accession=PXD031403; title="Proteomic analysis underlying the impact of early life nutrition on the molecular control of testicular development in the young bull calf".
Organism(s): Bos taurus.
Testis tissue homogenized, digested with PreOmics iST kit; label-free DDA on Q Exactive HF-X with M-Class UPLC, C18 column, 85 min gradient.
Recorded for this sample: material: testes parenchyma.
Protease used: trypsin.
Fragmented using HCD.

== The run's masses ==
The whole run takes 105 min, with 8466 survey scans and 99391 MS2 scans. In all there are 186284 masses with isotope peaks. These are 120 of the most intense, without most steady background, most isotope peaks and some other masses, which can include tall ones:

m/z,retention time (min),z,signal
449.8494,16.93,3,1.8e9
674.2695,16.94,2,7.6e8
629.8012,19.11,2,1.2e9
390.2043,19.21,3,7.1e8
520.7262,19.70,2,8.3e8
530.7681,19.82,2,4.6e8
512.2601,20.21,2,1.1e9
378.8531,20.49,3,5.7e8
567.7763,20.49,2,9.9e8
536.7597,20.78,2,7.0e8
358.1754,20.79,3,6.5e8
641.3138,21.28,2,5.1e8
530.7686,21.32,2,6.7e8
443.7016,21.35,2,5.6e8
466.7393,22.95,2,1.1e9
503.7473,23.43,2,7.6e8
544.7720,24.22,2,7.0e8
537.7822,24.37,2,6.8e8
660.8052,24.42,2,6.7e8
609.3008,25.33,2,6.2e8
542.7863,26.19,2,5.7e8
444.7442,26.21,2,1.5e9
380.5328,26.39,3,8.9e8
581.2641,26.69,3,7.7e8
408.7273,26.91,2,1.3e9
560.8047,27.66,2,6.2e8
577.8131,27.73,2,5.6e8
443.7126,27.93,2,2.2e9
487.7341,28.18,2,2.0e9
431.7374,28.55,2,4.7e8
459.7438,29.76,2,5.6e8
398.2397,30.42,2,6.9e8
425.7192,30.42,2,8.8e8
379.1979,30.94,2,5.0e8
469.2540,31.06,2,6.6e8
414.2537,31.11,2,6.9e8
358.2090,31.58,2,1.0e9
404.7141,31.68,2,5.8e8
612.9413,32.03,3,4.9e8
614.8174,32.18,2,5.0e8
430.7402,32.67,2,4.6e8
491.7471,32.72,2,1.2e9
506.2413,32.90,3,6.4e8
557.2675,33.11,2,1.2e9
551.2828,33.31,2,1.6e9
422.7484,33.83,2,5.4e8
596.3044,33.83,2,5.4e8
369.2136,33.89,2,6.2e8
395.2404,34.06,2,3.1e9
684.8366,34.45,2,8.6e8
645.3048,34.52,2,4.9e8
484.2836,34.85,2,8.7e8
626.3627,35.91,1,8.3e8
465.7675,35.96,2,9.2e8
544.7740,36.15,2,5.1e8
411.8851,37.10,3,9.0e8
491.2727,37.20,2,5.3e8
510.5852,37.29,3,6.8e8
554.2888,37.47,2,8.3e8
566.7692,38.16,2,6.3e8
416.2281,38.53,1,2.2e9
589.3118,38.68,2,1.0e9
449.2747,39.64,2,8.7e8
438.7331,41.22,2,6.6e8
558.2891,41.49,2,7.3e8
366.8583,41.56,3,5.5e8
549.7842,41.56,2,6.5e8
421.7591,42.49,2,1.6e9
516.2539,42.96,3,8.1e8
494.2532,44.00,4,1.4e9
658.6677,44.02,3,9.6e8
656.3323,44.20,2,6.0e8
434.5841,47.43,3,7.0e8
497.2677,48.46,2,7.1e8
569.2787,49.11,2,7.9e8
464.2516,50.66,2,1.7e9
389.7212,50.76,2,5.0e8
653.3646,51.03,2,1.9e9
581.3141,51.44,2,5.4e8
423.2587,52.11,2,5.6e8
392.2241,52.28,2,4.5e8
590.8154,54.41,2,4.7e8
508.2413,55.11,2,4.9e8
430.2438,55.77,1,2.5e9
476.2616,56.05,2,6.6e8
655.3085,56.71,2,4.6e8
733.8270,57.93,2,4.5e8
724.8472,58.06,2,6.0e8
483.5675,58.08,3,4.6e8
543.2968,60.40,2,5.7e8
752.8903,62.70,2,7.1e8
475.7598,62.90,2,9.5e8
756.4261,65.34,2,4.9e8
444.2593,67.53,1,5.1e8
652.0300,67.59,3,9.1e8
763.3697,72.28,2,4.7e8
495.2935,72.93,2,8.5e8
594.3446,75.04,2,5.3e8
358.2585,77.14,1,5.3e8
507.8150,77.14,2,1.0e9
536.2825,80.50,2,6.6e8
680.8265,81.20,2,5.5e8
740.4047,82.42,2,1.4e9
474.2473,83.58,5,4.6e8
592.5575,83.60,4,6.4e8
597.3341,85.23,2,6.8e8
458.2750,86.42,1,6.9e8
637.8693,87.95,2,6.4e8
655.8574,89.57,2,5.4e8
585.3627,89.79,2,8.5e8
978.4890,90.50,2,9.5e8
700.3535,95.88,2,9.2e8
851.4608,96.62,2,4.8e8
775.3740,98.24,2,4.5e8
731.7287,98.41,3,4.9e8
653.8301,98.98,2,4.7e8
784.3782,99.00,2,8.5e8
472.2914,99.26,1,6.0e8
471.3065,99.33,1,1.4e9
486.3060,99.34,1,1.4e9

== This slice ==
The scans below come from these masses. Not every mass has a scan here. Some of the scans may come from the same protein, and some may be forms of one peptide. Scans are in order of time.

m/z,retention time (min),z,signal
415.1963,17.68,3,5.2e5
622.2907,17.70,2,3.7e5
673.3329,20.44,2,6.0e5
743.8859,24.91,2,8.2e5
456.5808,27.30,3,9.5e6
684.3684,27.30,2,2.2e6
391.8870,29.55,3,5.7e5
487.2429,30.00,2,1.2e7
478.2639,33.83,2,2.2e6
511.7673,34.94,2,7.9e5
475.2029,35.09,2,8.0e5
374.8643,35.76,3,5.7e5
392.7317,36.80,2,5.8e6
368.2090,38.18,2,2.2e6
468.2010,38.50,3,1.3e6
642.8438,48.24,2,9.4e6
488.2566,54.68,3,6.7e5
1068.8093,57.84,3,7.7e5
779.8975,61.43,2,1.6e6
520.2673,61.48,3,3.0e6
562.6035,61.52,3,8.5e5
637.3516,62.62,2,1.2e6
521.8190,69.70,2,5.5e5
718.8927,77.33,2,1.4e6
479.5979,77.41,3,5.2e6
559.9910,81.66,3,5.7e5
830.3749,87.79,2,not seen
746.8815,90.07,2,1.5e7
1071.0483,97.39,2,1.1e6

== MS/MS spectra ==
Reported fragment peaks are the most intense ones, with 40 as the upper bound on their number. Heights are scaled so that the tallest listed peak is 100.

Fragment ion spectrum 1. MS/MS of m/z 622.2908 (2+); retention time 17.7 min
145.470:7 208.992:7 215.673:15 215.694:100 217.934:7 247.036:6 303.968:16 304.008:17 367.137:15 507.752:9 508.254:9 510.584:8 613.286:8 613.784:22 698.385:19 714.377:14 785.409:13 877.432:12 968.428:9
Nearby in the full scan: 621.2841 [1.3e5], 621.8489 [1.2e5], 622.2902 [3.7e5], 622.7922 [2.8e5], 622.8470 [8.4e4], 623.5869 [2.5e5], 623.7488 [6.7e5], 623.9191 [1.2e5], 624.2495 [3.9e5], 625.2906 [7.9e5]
ID: DNHVM(+15.99)AAGGVEK, probability 90%
From: a variant or close relative of Nicotinate-nucleotide pyrophosphorylase [carboxylating] (QPRT, Q3T063)
Fragment annotation:
145.470 7 ?
208.992 7 ?
215.673 15 ?
215.694 100 ?
217.934 7 ?
247.036 6 ?
303.968 16 ?
304.008 17 ?
367.137 15 b3+
507.752 9 y10++
508.254 9 y10++ 13C
510.584 8 ?
613.286 8 p-H2O++
613.784 22 p-NH3++
698.385 19 ?
714.377 14 y8-CH4SO+
785.409 13 ?
877.432 12 y9+
968.428 9 b10+

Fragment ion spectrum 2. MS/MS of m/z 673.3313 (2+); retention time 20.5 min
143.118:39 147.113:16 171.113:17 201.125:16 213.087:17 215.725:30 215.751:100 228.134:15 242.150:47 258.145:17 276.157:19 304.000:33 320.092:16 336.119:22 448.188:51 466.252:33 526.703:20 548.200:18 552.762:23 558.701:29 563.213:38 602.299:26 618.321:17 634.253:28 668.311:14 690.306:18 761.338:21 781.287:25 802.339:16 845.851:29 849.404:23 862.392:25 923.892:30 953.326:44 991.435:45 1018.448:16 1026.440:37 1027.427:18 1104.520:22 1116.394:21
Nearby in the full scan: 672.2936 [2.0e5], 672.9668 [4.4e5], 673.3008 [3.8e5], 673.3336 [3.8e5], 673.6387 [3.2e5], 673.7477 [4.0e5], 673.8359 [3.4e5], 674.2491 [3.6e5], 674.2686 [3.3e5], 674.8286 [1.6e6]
ID: AAVIEEN(+0.98)GREEK, probability 95%
From: non-specific serine/threonine protein kinase (SLK, A0AAA9TNL3)
Fragment annotation:
143.118 39 ?
147.113 16 y1+
171.113 17 ?
201.125 16 ?
213.087 17 ?
215.725 30 ?
215.751 100 ?
228.134 15 ?
242.150 47 b3+
258.145 17 y2-H2O+
276.157 19 y2+
304.000 33 ?
320.092 16 ?
336.119 22 ?
448.188 51 ?
466.252 33 ?
526.703 20 ?
548.200 18 ?
552.762 23 y9++
558.701 29 ?
563.213 38 ?
602.299 26 y10++
618.321 17 y5+
634.253 28 ?
668.311 14 ?
690.306 18 ?
761.338 21 ?
781.287 25 ?
802.339 16 ?
845.851 29 ?
849.404 23 ?
862.392 25 y7+
923.892 30 ?
953.326 44 ?
991.435 45 y8+
1018.448 16 ?
1026.440 37 ?
1027.427 18 ?
1104.520 22 y9+
1116.394 21 ?

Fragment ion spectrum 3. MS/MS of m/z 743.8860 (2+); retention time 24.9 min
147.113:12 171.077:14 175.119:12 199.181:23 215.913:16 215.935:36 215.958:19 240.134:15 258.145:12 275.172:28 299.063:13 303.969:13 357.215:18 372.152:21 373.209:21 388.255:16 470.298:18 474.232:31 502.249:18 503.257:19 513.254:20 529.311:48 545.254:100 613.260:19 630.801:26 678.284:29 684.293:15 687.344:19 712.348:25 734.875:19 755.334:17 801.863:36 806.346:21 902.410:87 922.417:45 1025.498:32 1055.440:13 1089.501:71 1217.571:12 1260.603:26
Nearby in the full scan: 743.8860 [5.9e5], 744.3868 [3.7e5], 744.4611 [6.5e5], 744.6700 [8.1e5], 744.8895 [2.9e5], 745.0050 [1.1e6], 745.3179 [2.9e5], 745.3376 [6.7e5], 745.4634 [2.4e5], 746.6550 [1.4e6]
ID: ILTEKPTSDEPEK, probability 99%
From: non-specific serine/threonine protein kinase (SLK, A0AAA9TNL3)
Fragment annotation:
147.113 12 y1+
171.077 14 ?
175.119 12 ?
199.181 23 a2+
215.913 16 ?
215.935 36 ?
215.958 19 ?
240.134 15 ?
258.145 12 y2-H2O+
275.172 28 ?
299.063 13 ?
303.969 13 ?
357.215 18 ?
372.152 21 ?
373.209 21 y3+
388.255 16 ?
470.298 18 ?
474.232 31 ?
502.249 18 y4+
503.257 19 ?
513.254 20 ?
529.311 48 ?
545.254 100 ?
613.260 19 ?
630.801 26 y11++
678.284 29 ?
684.293 15 ?
687.344 19 y12++
712.348 25 ?
734.875 19 p-H2O++
755.334 17 ?
801.863 36 ?
806.346 21 ?
902.410 87 y8+
922.417 45 ?
1025.498 32 ?
1055.440 13 ?
1089.501 71 ?
1217.571 12 ?
1260.603 26 y11+

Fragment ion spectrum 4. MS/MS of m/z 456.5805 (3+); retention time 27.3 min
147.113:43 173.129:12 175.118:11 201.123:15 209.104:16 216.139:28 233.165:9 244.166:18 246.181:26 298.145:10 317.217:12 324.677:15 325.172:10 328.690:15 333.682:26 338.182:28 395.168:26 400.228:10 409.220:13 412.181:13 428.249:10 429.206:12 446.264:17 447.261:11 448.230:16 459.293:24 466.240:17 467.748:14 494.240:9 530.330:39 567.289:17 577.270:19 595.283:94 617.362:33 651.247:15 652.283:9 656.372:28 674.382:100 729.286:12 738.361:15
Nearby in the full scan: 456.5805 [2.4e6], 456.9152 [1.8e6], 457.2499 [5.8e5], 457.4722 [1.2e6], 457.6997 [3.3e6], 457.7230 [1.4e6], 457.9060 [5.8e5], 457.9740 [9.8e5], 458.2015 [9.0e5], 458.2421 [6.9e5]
ID: TVHAGEVGSANVVK, probability 99%
From: Adenosine deaminase (ADA, P56658)
Fragment annotation:
147.113 43 y1+
173.129 12 y3++
175.118 11 ?
201.123 15 b2+
209.104 16 int HA
216.139 28 ?
233.165 9 ?
244.166 18 ?
246.181 26 y2+
298.145 10 b6++
317.217 12 ?
324.677 15 ?
325.172 10 ?
328.690 15 y7-H2O++
333.682 26 ?
338.182 28 b3+
395.168 26 int HAGE
400.228 10 ?
409.220 13 b4+
412.181 13 ?
428.249 10 ?
429.206 12 ?
446.264 17 ?
447.261 11 ?
448.230 16 b5-H2O+
459.293 24 y4+
466.240 17 b5+
467.748 14 ?
494.240 9 ?
530.330 39 y5+
567.289 17 a6+
577.270 19 b6-H2O+
595.283 94 b6+
617.362 33 y6+
651.247 15 ?
652.283 9 ?
656.372 28 y7-H2O+
674.382 100 y7+
729.286 12 ?
738.361 15 ?

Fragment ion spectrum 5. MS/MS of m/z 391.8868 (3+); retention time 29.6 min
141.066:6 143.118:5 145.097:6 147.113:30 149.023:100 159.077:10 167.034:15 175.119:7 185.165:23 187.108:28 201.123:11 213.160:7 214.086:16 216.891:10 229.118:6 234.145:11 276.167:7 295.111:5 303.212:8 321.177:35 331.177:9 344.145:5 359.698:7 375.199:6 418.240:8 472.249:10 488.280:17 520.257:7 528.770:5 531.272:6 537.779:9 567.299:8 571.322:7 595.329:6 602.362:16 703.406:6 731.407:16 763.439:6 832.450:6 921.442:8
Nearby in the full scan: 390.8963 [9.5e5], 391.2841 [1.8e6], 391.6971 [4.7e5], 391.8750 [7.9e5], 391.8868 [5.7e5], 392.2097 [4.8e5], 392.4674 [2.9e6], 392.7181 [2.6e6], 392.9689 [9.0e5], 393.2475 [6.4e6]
ID: VLEESELARK, probability 99%
From: Protein phosphatase 1 regulatory subunit 9B (PPP1R9B, A0A3Q1M3I7)
Fragment annotation:
141.066 6 ?
143.118 5 ?
145.097 6 ?
147.113 30 y1+
149.023 100 ?
159.077 10 ?
167.034 15 ?
175.119 7 ?
185.165 23 a2+
187.108 28 ?
201.123 11 ?
213.160 7 b2+
214.086 16 ?
216.891 10 ?
229.118 6 ?
234.145 11 ?
276.167 7 ?
295.111 5 ?
303.212 8 y2+
321.177 35 ?
331.177 9 ?
344.145 5 ?
359.698 7 ?
375.199 6 ?
418.240 8 ?
472.249 10 y8-H2O++
488.280 17 ?
520.257 7 ?
528.770 5 ?
531.272 6 ?
537.779 9 ?
567.299 8 ?
571.322 7 ?
595.329 6 ?
602.362 16 ?
703.406 6 y6+
731.407 16 ?
763.439 6 ?
832.450 6 y7+
921.442 8 ?
Probably mixed in: VEDVEALDRK, charge 3, m/z 391.87; its peaks: b2+ 229.118, b3+ 344.145, y3+ 418.240, y5+ 602.362, y6+ 731.407

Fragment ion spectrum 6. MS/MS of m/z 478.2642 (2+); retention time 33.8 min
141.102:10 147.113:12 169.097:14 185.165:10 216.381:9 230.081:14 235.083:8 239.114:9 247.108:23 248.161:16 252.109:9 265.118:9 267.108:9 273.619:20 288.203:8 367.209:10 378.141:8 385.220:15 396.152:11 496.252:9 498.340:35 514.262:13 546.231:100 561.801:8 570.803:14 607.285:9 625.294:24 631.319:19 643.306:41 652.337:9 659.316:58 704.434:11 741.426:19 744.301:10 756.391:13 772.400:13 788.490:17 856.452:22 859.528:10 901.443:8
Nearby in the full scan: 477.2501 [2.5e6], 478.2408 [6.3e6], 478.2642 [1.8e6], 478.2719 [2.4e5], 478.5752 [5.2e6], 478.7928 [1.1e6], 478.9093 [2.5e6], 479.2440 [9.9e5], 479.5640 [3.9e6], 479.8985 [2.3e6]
ID: VDNEPIIR, probability 90%
From: Ras GTPase-activating protein 4B (RASA4B, A0A3Q1MDD9)
Fragment annotation:
141.102 10 ?
147.113 12 ?
169.097 14 ?
185.165 10 ?
216.381 9 ?
230.081 14 ?
235.083 8 ?
239.114 9 ?
247.108 23 ?
248.161 16 ?
252.109 9 ?
265.118 9 ?
267.108 9 ?
273.619 20 ?
288.203 8 y2+
367.209 10 ?
378.141 8 ?
385.220 15 ?
396.152 11 ?
496.252 9 ?
498.340 35 y4+
514.262 13 ?
546.231 100 ?
561.801 8 ?
570.803 14 ?
607.285 9 ?
625.294 24 ?
631.319 19 ?
643.306 41 ?
652.337 9 ?
659.316 58 ?
704.434 11 ?
741.426 19 y6+
744.301 10 ?
756.391 13 ?
772.400 13 ?
788.490 17 ?
856.452 22 y7+
859.528 10 ?
901.443 8 ?

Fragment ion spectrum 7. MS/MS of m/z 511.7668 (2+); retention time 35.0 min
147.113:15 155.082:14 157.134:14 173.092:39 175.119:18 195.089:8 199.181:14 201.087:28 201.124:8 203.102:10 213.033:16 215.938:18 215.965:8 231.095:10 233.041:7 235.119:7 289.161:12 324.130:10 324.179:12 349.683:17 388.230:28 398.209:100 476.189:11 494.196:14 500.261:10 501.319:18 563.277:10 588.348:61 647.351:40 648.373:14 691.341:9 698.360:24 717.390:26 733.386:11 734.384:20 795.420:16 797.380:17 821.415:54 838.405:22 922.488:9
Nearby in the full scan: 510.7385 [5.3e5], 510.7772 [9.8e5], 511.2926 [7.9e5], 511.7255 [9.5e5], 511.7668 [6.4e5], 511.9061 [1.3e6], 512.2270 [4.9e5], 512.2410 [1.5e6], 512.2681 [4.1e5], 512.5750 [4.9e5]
ID: AIFQETGTR, probability 85%
From: VWFA domain-containing protein (LOC101904063, A0ABI0P146)
Fragment annotation:
147.113 15 ?
155.082 14 ?
157.134 14 a2+
173.092 39 ?
175.119 18 y1+
195.089 8 ?
199.181 14 ?
201.087 28 ?
201.124 8 ?
203.102 10 ?
213.033 16 ?
215.938 18 ?
215.965 8 ?
231.095 10 ?
233.041 7 ?
235.119 7 ?
289.161 12 ?
324.130 10 ?
324.179 12 ?
349.683 17 ?
388.230 28 ?
398.209 100 ?
476.189 11 ?
494.196 14 ?
500.261 10 ?
501.319 18 ?
563.277 10 y5+
588.348 61 ?
647.351 40 ?
648.373 14 ?
691.341 9 y6+
698.360 24 ?
717.390 26 ?
733.386 11 ?
734.384 20 ?
795.420 16 ?
797.380 17 ?
821.415 54 ?
838.405 22 y7+
922.488 9 ?

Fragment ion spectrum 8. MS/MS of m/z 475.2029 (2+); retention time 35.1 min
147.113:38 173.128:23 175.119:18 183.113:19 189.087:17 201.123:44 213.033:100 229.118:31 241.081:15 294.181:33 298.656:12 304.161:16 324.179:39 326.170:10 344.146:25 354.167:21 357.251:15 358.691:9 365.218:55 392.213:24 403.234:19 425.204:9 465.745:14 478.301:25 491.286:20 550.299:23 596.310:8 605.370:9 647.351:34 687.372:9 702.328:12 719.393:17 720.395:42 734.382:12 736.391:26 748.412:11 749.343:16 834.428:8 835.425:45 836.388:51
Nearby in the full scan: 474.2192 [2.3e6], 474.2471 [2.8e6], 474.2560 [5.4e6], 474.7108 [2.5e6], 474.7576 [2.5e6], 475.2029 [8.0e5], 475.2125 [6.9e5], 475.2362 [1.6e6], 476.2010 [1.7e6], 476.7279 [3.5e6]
ID: unassigned

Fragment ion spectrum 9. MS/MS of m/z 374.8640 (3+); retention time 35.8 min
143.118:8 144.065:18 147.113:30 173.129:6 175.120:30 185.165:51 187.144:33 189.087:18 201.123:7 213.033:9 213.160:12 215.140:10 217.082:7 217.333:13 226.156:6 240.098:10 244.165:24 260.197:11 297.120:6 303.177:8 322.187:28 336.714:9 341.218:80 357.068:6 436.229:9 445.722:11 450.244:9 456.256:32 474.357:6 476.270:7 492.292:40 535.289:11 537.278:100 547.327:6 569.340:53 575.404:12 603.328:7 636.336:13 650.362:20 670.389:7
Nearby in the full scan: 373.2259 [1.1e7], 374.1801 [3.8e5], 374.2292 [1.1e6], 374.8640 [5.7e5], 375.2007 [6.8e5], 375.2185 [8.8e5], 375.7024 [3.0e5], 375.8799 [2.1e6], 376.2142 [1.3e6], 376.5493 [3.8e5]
ID: TLEEEFARK, probability 90%
From: non-specific serine/threonine protein kinase (SLK, A0AAA9TNL3)
Fragment annotation:
143.118 8 ?
144.065 18 ?
147.113 30 y1+
173.129 6 ?
175.120 30 ?
185.165 51 ?
187.144 33 a2+
189.087 18 ?
201.123 7 ?
213.033 9 ?
213.160 12 ?
215.140 10 b2+
217.082 7 ?
217.333 13 ?
226.156 6 ?
240.098 10 ?
244.165 24 ?
260.197 11 ?
297.120 6 ?
303.177 8 ?
322.187 28 ?
336.714 9 ?
341.218 80 ?
357.068 6 ?
436.229 9 ?
445.722 11 y7-H2O++
450.244 9 ?
456.256 32 ?
474.357 6 ?
476.270 7 ?
492.292 40 ?
535.289 11 ?
537.278 100 ?
547.327 6 ?
569.340 53 ?
575.404 12 ?
603.328 7 ?
636.336 13 ?
650.362 20 y5+
670.389 7 ?

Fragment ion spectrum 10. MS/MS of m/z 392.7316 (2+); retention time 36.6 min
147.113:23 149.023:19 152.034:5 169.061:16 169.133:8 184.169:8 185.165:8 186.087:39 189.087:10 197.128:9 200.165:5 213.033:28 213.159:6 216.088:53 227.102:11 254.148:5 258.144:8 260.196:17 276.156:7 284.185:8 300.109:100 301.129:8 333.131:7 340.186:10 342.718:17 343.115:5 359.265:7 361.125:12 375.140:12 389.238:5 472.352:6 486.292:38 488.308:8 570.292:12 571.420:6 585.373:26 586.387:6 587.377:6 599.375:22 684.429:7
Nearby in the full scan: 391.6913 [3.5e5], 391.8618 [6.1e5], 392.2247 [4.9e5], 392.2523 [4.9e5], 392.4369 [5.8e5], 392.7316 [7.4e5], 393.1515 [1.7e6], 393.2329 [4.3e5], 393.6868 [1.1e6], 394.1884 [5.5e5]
ID: GQIPEIK, probability 99%
From: Prefoldin subunit 3 (VBP1, Q2TBX2)
Fragment annotation:
147.113 23 y1+
149.023 19 ?
152.034 5 ?
169.061 16 b2-NH3+
169.133 8 ?
184.169 8 ?
185.165 8 ?
186.087 39 b2+
189.087 10 ?
197.128 9 ?
200.165 5 ?
213.033 28 ?
213.159 6 ?
216.088 53 ?
227.102 11 ?
254.148 5 ?
258.144 8 ?
260.196 17 y2+
276.156 7 ?
284.185 8 ?
300.109 100 ?
301.129 8 ?
333.131 7 ?
340.186 10 int IPE
342.718 17 ?
343.115 5 ?
359.265 7 ?
361.125 12 ?
375.140 12 ?
389.238 5 y3+
472.352 6 ?
486.292 38 y4+
488.308 8 ?
570.292 12 ?
571.420 6 ?
585.373 26 ?
586.387 6 ?
587.377 6 ?
599.375 22 y5+
684.429 7 ?

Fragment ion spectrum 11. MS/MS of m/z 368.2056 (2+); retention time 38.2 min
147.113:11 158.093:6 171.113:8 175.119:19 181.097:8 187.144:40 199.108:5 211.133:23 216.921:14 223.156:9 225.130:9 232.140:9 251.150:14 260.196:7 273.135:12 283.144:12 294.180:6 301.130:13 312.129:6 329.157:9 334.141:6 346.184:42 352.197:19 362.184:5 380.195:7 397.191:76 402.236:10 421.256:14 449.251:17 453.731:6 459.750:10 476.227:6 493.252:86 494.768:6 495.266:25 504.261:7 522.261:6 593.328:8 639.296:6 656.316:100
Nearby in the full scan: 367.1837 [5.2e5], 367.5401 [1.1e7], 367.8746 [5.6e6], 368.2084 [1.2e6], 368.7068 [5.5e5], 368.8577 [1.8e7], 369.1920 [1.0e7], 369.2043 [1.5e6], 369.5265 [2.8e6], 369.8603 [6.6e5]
ID: AADFALK, probability 80%; or AGAEFLK, probability 10%
From: Nicotinate-nucleotide pyrophosphorylase [carboxylating] (QPRT, Q3T063), if the peptide is right
Fragment annotation for the leading candidate:
147.113 11 y1+
158.093 6 ?
171.113 8 ?
175.119 19 ?
181.097 8 ?
187.144 40 ?
199.108 5 ?
211.133 23 ?
216.921 14 ?
223.156 9 ?
225.130 9 ?
232.140 9 ?
251.150 14 ?
260.196 7 y2+
273.135 12 ?
283.144 12 ?
294.180 6 ?
301.130 13 ?
312.129 6 ?
329.157 9 ?
334.141 6 ?
346.184 42 ?
352.197 19 ?
362.184 5 ?
380.195 7 ?
397.191 76 ?
402.236 10 ?
421.256 14 ?
449.251 17 ?
453.731 6 ?
459.750 10 ?
476.227 6 ?
493.252 86 ?
494.768 6 ?
495.266 25 ?
504.261 7 ?
522.261 6 ?
593.328 8 y5+
639.296 6 ?
656.316 100 ?

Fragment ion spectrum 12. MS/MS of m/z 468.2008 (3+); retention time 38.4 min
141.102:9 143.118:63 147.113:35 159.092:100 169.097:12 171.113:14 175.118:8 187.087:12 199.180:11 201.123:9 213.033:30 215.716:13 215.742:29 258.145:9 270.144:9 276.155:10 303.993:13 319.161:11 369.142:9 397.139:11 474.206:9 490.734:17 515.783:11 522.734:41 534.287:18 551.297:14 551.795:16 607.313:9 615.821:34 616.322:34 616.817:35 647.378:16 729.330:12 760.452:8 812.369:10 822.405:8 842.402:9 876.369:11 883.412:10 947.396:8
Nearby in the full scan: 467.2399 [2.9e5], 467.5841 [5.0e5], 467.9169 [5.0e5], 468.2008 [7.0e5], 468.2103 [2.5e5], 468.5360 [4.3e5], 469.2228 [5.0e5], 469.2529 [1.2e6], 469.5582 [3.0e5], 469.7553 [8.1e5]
ID: DGWPAM(+15.99)C(+57.02)IHGDK, probability 99%
From: RNA helicase (DDX17, A0A3Q1LQN7)
Fragment annotation:
141.102 9 ?
143.118 63 ?
147.113 35 y1+
159.092 100 Imm-W
169.097 12 ?
171.113 14 ?
175.118 8 ?
187.087 12 ?
199.180 11 ?
201.123 9 ?
213.033 30 ?
215.716 13 ?
215.742 29 ?
258.145 9 ?
270.144 9 ?
276.155 10 ?
303.993 13 ?
319.161 11 y3+
369.142 9 ?
397.139 11 ?
474.206 9 y8++
490.734 17 y9-CH4SO++
515.783 11 ?
522.734 41 y9++
534.287 18 ?
551.297 14 y5-H2O+
551.795 16 ?
607.313 9 ?
615.821 34 ?
616.322 34 ?
616.817 35 ?
647.378 16 ?
729.330 12 y6+
760.452 8 ?
812.369 10 y7-CH4SO+
822.405 8 ?
842.402 9 ?
876.369 11 y7+
883.412 10 y8-CH4SO+
947.396 8 y8+

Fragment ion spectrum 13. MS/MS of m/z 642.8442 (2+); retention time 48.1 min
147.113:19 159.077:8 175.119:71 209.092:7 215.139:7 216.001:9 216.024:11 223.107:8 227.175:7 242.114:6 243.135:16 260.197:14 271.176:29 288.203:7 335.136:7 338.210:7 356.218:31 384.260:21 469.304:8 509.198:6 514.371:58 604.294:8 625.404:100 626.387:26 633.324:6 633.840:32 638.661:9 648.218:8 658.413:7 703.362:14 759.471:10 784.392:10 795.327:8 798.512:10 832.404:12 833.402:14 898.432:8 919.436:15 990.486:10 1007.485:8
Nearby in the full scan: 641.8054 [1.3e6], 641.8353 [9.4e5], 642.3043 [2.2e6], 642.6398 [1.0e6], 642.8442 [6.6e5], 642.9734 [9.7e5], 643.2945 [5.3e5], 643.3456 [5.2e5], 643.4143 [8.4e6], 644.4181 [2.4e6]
ID: QPGNETADIVLK, probability 90%
From: Prefoldin subunit 3 (VBP1, Q2TBX2)
Fragment annotation:
147.113 19 y1+
159.077 8 ?
175.119 71 ?
209.092 7 b2-NH3+
215.139 7 ?
216.001 9 ?
216.024 11 ?
223.107 8 ?
227.175 7 ?
242.114 6 ?
243.135 16 ?
260.197 14 y2+
271.176 29 ?
288.203 7 ?
335.136 7 ?
338.210 7 ?
356.218 31 ?
384.260 21 ?
469.304 8 ?
509.198 6 b5-NH3+
514.371 58 ?
604.294 8 ?
625.404 100 ?
626.387 26 ?
633.324 6 ?
633.840 32 p-H2O++
638.661 9 ?
648.218 8 ?
658.413 7 y6+
703.362 14 ?
759.471 10 y7+
784.392 10 ?
795.327 8 b8-H2O+
798.512 10 ?
832.404 12 ?
833.402 14 ?
898.432 8 ?
919.436 15 ?
990.486 10 ?
1007.485 8 b10-H2O+

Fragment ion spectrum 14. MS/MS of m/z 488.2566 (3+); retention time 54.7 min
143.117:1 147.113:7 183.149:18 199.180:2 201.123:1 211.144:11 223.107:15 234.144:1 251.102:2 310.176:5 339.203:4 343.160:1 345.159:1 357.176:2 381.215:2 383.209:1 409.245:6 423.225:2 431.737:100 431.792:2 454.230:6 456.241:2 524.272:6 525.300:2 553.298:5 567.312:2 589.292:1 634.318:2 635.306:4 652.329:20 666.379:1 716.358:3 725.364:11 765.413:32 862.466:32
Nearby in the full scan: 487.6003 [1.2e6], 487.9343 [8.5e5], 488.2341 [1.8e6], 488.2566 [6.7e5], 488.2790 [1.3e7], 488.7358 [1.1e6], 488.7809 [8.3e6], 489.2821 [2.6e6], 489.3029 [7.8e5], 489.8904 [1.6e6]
ID: ADGSSAELWTGLKK, probability 60%
From: Selenoprotein H (SELENOH, A0AAA9TXF1), if the peptide is right
Fragment annotation:
143.117 1 ?
147.113 7 y1+
183.149 18 ?
199.180 2 ?
201.123 1 ?
211.144 11 ?
223.107 15 ?
234.144 1 ?
251.102 2 ?
310.176 5 ?
339.203 4 ?
343.160 1 ?
345.159 1 ?
357.176 2 ?
381.215 2 ?
383.209 1 ?
409.245 6 ?
423.225 2 ?
431.737 100 ?
431.792 2 ?
454.230 6 ?
456.241 2 ?
524.272 6 ?
525.300 2 ?
553.298 5 ?
567.312 2 ?
589.292 1 ?
634.318 2 ?
635.306 4 ?
652.329 20 ?
666.379 1 ?
716.358 3 ?
725.364 11 ?
765.413 32 ?
862.466 32 ?

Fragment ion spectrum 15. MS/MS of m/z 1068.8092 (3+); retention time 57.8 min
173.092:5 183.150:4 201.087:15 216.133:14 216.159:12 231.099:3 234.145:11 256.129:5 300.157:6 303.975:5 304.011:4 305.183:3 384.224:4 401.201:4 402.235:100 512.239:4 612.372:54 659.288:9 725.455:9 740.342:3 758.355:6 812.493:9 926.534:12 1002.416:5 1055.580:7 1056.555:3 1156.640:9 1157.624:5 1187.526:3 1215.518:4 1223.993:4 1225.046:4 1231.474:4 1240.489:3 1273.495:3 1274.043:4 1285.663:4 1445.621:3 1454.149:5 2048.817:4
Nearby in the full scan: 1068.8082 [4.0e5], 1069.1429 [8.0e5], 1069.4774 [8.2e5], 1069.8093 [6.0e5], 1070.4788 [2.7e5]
ID: AEVTEEVEDGKEEDDDEETENSLPIPASK, probability 99%
From: non-specific serine/threonine protein kinase (SLK, A0AAA9TNL3)
Fragment annotation:
173.092 5 a2+
183.150 4 ?
201.087 15 b2+
216.133 14 y2-H2O+
216.159 12 ?
231.099 3 int TE
234.145 11 y2+
256.129 5 int PAS
300.157 6 b3+
303.975 5 ?
304.011 4 ?
305.183 3 y3+
384.224 4 y4-H2O+
401.201 4 b4+
402.235 100 y4+
512.239 4 b5-H2O+
612.372 54 y6+
659.288 9 b6+
725.455 9 y7+
740.342 3 b7-H2O+
758.355 6 b7+
812.493 9 y8+
926.534 12 y9+
1002.416 5 b9+
1055.580 7 y10+
1056.555 3 ?
1156.640 9 y11+
1157.624 5 ?
1187.526 3 b11+
1215.518 4 y22-NH3++
1223.993 4 ?
1225.046 4 ?
1231.474 4 b22-H2O++
1240.489 3 b22++
1273.495 3 ?
1274.043 4 ?
1285.663 4 y12+
1445.621 3 b13+
1454.149 5 ?
2048.817 4 b18+

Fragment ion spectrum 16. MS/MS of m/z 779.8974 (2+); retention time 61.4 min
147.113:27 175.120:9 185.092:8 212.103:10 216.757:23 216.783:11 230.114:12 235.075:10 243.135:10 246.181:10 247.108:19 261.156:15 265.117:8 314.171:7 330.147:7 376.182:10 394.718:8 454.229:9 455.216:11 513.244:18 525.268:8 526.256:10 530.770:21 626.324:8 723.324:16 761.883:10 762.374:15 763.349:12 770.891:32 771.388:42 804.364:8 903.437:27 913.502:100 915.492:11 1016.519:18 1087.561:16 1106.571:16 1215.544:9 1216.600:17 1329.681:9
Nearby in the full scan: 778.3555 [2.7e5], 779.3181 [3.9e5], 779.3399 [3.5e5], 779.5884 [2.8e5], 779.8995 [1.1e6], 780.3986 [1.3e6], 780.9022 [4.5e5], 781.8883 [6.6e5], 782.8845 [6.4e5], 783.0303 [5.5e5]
ID: QTLEALNYLHDNK, probability 99%
From: non-specific serine/threonine protein kinase (SLK, A0AAA9TNL3)
Fragment annotation:
147.113 27 y1+
175.120 9 ?
185.092 8 ?
212.103 10 b2-H2O+
216.757 23 ?
216.783 11 ?
230.114 12 b2+
235.075 10 ?
243.135 10 int LE
246.181 10 ?
247.108 19 ?
261.156 15 y2+
265.117 8 ?
314.171 7 int LEA
330.147 7 ?
376.182 10 y3+
394.718 8 ?
454.229 9 b4-H2O+
455.216 11 b4-NH3+
513.244 18 y4+
525.268 8 b5-H2O+
526.256 10 b5-NH3+
530.770 21 ?
626.324 8 y5+
723.324 16 ?
761.883 10 ?
762.374 15 ?
763.349 12 ?
770.891 32 p-H2O++
771.388 42 p-NH3++
804.364 8 ?
903.437 27 y7+
913.502 100 ?
915.492 11 ?
1016.519 18 y8+
1087.561 16 y9+
1106.571 16 ?
1215.544 9 ?
1216.600 17 y10+
1329.681 9 y11+

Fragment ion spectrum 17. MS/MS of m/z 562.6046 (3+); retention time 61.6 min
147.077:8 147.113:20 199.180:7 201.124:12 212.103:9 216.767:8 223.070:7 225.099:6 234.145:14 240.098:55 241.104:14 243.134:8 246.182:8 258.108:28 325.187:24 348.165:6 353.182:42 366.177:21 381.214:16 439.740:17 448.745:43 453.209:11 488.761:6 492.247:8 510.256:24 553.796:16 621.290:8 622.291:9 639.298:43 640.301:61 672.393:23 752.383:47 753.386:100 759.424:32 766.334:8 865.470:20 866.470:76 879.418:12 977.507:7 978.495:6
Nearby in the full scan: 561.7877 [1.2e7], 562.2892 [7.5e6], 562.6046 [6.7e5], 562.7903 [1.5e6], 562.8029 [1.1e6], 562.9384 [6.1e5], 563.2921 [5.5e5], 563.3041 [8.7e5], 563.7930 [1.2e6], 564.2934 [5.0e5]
ID: HQPSWSSEVVELC(+57.02)K, probability 60%; or DSKAFRQMGIDDSSK as its M+1 isotope, probability 5%
From: Adenosine deaminase (ADA, P56658), if the peptide is right
Fragment annotation for the leading candidate:
147.077 8 ?
147.113 20 y1+
199.180 7 ?
201.124 12 ?
212.103 9 ?
216.767 8 ?
223.070 7 ?
225.099 6 ?
234.145 14 ?
240.098 55 ?
241.104 14 ?
243.134 8 ?
246.182 8 ?
258.108 28 ?
325.187 24 ?
348.165 6 ?
353.182 42 ?
366.177 21 ?
381.214 16 ?
439.740 17 ?
448.745 43 ?
453.209 11 ?
488.761 6 ?
492.247 8 ?
510.256 24 ?
553.796 16 ?
621.290 8 ?
622.291 9 ?
639.298 43 ?
640.301 61 ?
672.393 23 ?
752.383 47 ?
753.386 100 ?
759.424 32 ?
766.334 8 ?
865.470 20 ?
866.470 76 ?
879.418 12 ?
977.507 7 ?
978.495 6 ?
Probably mixed in: EQILEEFSK, charge 2, m/z 561.79; its peaks: y2+ 234.145, b2+ 258.108, y3+ 381.214, y4+ 510.256, y5+ 639.298, y6+ 752.383, y7+ 865.470

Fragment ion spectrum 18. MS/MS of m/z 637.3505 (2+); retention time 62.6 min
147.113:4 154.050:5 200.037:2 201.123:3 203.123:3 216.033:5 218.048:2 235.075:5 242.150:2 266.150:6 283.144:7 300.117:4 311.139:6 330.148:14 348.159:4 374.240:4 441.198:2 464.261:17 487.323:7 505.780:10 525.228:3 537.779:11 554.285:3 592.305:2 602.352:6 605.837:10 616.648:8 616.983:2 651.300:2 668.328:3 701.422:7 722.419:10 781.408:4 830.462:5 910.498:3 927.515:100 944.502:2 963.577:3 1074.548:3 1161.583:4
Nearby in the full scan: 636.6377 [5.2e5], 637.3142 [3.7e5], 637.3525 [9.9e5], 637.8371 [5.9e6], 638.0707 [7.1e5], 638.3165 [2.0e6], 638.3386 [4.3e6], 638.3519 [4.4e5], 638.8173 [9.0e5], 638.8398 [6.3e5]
ID: YFLQPEVLHK, probability 60%; or ISMPEIDLNLK as its M+1 isotope, probability 15%
From: Neutral cholesterol ester hydrolase 1 (NCEH1, Q1JQE6), if the peptide is right
Fragment annotation for the leading candidate:
147.113 4 y1+
154.050 5 ?
200.037 2 ?
201.123 3 ?
203.123 3 ?
216.033 5 ?
218.048 2 ?
235.075 5 ?
242.150 2 ?
266.150 6 ?
283.144 7 a2+
300.117 4 ?
311.139 6 b2+
330.148 14 ?
348.159 4 ?
374.240 4 ?
441.198 2 ?
464.261 17 ?
487.323 7 ?
505.780 10 ?
525.228 3 ?
537.779 11 ?
554.285 3 ?
592.305 2 ?
602.352 6 ?
605.837 10 ?
616.648 8 ?
616.983 2 ?
651.300 2 ?
668.328 3 ?
701.422 7 ?
722.419 10 y6+
781.408 4 ?
830.462 5 ?
910.498 3 ?
927.515 100 ?
944.502 2 ?
963.577 3 y8+
1074.548 3 ?
1161.583 4 ?

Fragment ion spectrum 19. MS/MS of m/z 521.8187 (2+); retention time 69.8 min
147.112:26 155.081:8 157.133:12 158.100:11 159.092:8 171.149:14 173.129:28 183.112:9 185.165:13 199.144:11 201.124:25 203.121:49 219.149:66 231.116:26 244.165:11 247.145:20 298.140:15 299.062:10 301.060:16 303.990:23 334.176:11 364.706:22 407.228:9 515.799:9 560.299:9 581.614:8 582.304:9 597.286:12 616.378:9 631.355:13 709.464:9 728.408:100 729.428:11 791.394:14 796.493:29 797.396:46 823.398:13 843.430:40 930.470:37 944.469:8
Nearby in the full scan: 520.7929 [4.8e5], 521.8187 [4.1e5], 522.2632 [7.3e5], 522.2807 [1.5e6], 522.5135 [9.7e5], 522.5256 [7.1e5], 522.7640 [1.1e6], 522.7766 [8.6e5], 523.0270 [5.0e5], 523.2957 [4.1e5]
ID: FVSPAILAPK, probability 90%
From: Ras GTPase-activating protein 4B (RASA4B, A0A3Q1MDD9)
Fragment annotation:
147.112 26 y1+
155.081 8 ?
157.133 12 ?
158.100 11 ?
159.092 8 ?
171.149 14 ?
173.129 28 ?
183.112 9 ?
185.165 13 ?
199.144 11 ?
201.124 25 ?
203.121 49 ?
219.149 66 a2+
231.116 26 ?
244.165 11 y2+
247.145 20 b2+
298.140 15 ?
299.062 10 ?
301.060 16 ?
303.990 23 ?
334.176 11 b3+
364.706 22 ?
407.228 9 ?
515.799 9 ?
560.299 9 ?
581.614 8 ?
582.304 9 ?
597.286 12 ?
616.378 9 ?
631.355 13 ?
709.464 9 y7+
728.408 100 ?
729.428 11 ?
791.394 14 ?
796.493 29 y8+
797.396 46 ?
823.398 13 ?
843.430 40 ?
930.470 37 ?
944.469 8 ?

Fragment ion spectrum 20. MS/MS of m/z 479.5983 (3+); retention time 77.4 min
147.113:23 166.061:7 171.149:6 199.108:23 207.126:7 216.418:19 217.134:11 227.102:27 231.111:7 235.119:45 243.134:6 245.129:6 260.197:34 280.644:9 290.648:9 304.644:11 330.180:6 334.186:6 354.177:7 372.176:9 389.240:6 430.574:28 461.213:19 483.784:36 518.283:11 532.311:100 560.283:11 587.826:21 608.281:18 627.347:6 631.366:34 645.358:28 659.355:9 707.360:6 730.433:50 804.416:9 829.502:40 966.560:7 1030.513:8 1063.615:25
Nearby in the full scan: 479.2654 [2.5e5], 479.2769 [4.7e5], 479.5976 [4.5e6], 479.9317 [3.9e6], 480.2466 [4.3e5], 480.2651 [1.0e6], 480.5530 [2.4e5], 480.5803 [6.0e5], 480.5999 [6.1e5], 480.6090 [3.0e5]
ID: FPEPHVVLEELK, probability 99%
From: Selenoprotein H (SELENOH, A0AAA9TXF1)
Fragment annotation:
147.113 23 y1+
166.061 7 ?
171.149 6 ?
199.108 23 int PE-CO
207.126 7 int PH-CO
216.418 19 ?
217.134 11 a2+
227.102 27 int PE
231.111 7 ?
235.119 45 int PH
243.134 6 int LE
245.129 6 b2+
260.197 34 y2+
280.644 9 ?
290.648 9 ?
304.644 11 b5++
330.180 6 ?
334.186 6 int PHV
354.177 7 b6++
372.176 9 int LEE
389.240 6 y3+
430.574 28 y11+++
461.213 19 int PEPH
483.784 36 y8++
518.283 11 y4+
532.311 100 y9++
560.283 11 int PEPHV
587.826 21 y10-H2O++
608.281 18 b5+
627.347 6 ?
631.366 34 y5+
645.358 28 y11++
659.355 9 int PEPHVV
707.360 6 ?
730.433 50 y6+
804.416 9 ?
829.502 40 y7+
966.560 7 y8+
1030.513 8 ?
1063.615 25 y9+

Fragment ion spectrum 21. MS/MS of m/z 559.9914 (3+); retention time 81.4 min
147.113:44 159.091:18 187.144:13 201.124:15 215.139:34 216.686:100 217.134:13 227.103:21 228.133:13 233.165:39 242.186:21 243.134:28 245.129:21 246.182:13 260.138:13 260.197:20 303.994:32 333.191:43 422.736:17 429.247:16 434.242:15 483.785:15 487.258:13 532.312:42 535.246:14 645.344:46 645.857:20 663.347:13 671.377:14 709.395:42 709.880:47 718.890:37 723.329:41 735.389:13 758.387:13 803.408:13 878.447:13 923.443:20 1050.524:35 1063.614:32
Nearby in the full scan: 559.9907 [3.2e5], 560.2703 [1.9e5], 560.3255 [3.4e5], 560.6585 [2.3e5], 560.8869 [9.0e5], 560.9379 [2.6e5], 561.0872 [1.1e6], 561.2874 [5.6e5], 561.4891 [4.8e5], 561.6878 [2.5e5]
Relative to scan 20, this peptide measures about 241.18 Da heavier. The peaks in common include scan 20's y1+, y2+, y8++, y9+ and y9++.
ID: LKFPEPHVVLEELK, probability 90%
From: Selenoprotein H (SELENOH, A0AAA9TXF1)
Fragment annotation:
147.113 44 y1+
159.091 18 ?
187.144 13 ?
201.124 15 ?
215.139 34 ?
216.686 100 ?
217.134 13 ?
227.103 21 ?
228.133 13 ?
233.165 39 ?
242.186 21 b2+
243.134 28 ?
245.129 21 ?
246.182 13 ?
260.138 13 ?
260.197 20 y2+
303.994 32 ?
333.191 43 ?
422.736 17 ?
429.247 16 ?
434.242 15 ?
483.785 15 y8++
487.258 13 ?
532.312 42 y9++
535.246 14 ?
645.344 46 ?
645.857 20 ?
663.347 13 ?
671.377 14 ?
709.395 42 ?
709.880 47 b12++
718.890 37 y12++
723.329 41 ?
735.389 13 ?
758.387 13 ?
803.408 13 ?
878.447 13 ?
923.443 20 ?
1050.524 35 ?
1063.614 32 y9+

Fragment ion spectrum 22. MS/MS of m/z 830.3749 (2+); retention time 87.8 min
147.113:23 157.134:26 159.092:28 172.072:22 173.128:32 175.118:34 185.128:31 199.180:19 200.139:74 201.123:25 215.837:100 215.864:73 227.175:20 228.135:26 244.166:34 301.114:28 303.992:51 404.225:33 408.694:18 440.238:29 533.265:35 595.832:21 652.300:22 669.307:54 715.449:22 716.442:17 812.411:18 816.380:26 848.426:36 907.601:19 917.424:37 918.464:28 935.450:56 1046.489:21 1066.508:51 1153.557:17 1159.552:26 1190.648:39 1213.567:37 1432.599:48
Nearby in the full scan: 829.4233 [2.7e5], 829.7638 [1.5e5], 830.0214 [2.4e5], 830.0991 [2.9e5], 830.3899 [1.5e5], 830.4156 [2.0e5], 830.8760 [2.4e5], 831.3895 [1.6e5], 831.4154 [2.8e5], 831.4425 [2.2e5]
ID: unknown

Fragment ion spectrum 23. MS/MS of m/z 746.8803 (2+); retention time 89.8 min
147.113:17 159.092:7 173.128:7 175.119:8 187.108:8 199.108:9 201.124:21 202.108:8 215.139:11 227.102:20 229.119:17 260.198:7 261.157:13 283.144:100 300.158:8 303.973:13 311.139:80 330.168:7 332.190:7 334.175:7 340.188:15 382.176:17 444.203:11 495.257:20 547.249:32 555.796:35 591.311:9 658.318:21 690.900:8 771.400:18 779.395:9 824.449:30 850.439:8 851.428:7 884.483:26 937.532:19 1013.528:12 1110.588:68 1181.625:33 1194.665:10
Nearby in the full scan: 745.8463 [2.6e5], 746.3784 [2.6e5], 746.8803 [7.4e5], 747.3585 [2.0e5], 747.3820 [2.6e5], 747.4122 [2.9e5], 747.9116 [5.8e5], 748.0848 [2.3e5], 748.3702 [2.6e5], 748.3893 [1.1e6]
ID: no peptide assigned

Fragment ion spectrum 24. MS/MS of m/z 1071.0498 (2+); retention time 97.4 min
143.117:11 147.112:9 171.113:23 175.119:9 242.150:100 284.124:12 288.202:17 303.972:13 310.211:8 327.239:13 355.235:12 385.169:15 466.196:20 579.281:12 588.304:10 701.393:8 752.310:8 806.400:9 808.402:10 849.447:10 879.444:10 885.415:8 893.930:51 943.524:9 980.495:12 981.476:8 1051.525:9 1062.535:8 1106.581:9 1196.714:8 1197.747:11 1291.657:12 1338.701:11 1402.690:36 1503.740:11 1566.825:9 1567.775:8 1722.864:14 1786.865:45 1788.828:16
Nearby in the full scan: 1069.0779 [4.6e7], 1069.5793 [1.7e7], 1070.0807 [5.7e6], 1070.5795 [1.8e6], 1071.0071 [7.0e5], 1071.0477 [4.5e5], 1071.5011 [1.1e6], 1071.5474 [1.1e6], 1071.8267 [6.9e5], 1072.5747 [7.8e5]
ID: GIALPADTPEELQNIIGM(+15.99)DK, probability 90%
From: Adenosine deaminase (ADA, P56658)
Fragment annotation:
143.117 11 a2+
147.112 9 y1+
171.113 23 b2+
175.119 9 ?
242.150 100 b3+
284.124 12 int PAD
288.202 17 ?
303.972 13 ?
310.211 8 ?
327.239 13 a4+
355.235 12 b4+
385.169 15 int PADT
466.196 20 y4+
579.281 12 y5+
588.304 10 ?
701.393 8 ?
752.310 8 ?
806.400 9 y7+
808.402 10 ?
849.447 10 ?
879.444 10 ?
885.415 8 y16-NH3++
893.930 51 y16++
943.524 9 ?
980.495 12 ?
981.476 8 ?
1051.525 9 ?
1062.535 8 p-NH3++
1106.581 9 ?
1196.714 8 ?
1197.747 11 ?
1291.657 12 ?
1338.701 11 ?
1402.690 36 y12+
1503.740 11 y13+
1566.825 9 ?
1567.775 8 ?
1722.864 14 y16-CH4SO+
1786.865 45 y16+
1788.828 16 ?

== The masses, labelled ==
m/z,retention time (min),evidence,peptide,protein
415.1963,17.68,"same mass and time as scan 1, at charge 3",DNHVM(+15.99)AAGGVEK,a variant or close relative of QPRT
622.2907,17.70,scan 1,DNHVM(+15.99)AAGGVEK,a variant or close relative of QPRT
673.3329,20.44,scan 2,AAVIEEN(+0.98)GREEK,SLK
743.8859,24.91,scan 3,ILTEKPTSDEPEK,SLK
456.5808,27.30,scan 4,TVHAGEVGSANVVK,ADA
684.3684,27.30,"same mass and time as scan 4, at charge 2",TVHAGEVGSANVVK,ADA
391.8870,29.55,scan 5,VLEESELARK,PPP1R9B
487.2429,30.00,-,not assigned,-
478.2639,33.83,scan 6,VDNEPIIR,RASA4B
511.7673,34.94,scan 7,AIFQETGTR,VWFA domain-containing protein (A0ABI0P146)
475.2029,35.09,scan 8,not assigned,-
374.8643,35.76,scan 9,TLEEEFARK,SLK
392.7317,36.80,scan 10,GQIPEIK,VBP1
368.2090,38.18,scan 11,AADFALK (uncertain),"QPRT, if the peptide is right"
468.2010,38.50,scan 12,DGWPAM(+15.99)C(+57.02)IHGDK,DDX17
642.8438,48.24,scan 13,QPGNETADIVLK,VBP1
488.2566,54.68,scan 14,ADGSSAELWTGLKK (uncertain),"SELENOH, if the peptide is right"
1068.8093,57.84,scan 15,AEVTEEVEDGKEEDDDEETENSLPIPASK,SLK
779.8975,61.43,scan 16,QTLEALNYLHDNK,SLK
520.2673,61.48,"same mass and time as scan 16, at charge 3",QTLEALNYLHDNK,SLK
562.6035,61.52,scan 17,HQPSWSSEVVELC(+57.02)K (uncertain),"ADA, if the peptide is right"
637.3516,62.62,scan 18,YFLQPEVLHK (uncertain),"NCEH1, if the peptide is right"
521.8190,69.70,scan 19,FVSPAILAPK,RASA4B
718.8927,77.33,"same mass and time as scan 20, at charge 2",FPEPHVVLEELK,SELENOH
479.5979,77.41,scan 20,FPEPHVVLEELK,SELENOH
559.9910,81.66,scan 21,LKFPEPHVVLEELK,SELENOH
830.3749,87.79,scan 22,not assigned,-
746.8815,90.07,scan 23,not assigned,-
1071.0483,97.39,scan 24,GIALPADTPEELQNIIGM(+15.99)DK,ADA

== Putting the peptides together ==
- Scans 2, 3, 9, 15 and 16: 5 peptides of non-specific serine/threonine protein kinase (SLK, A0AAA9TNL3). These scans cover residues 138-150, 309-337, 380-392, 416-427 and 1162-1170 of its 1209 residues.
- Scans 4 and 24: 2 peptides of Adenosine deaminase (ADA, P56658). These scans cover residues 35-54 and 212-225 of its 363 residues. Scan 17 may belong here too.
- Scans 6 and 19: 2 peptides of Ras GTPase-activating protein 4B (RASA4B, A0A3Q1MDD9). These scans cover residues 34-41 and 473-482 of its 797 residues.
- Scans 10 and 13: 2 peptides of Prefoldin subunit 3 (VBP1, Q2TBX2). These scans cover residues 40-51 and 76-82 of its 197 residues.
- Scans 20 and 21: 2 peptides of Selenoprotein H (SELENOH, A0AAA9TXF1). These scans cover residues 105-118 of its 122 residues. Scan 14 may belong here too.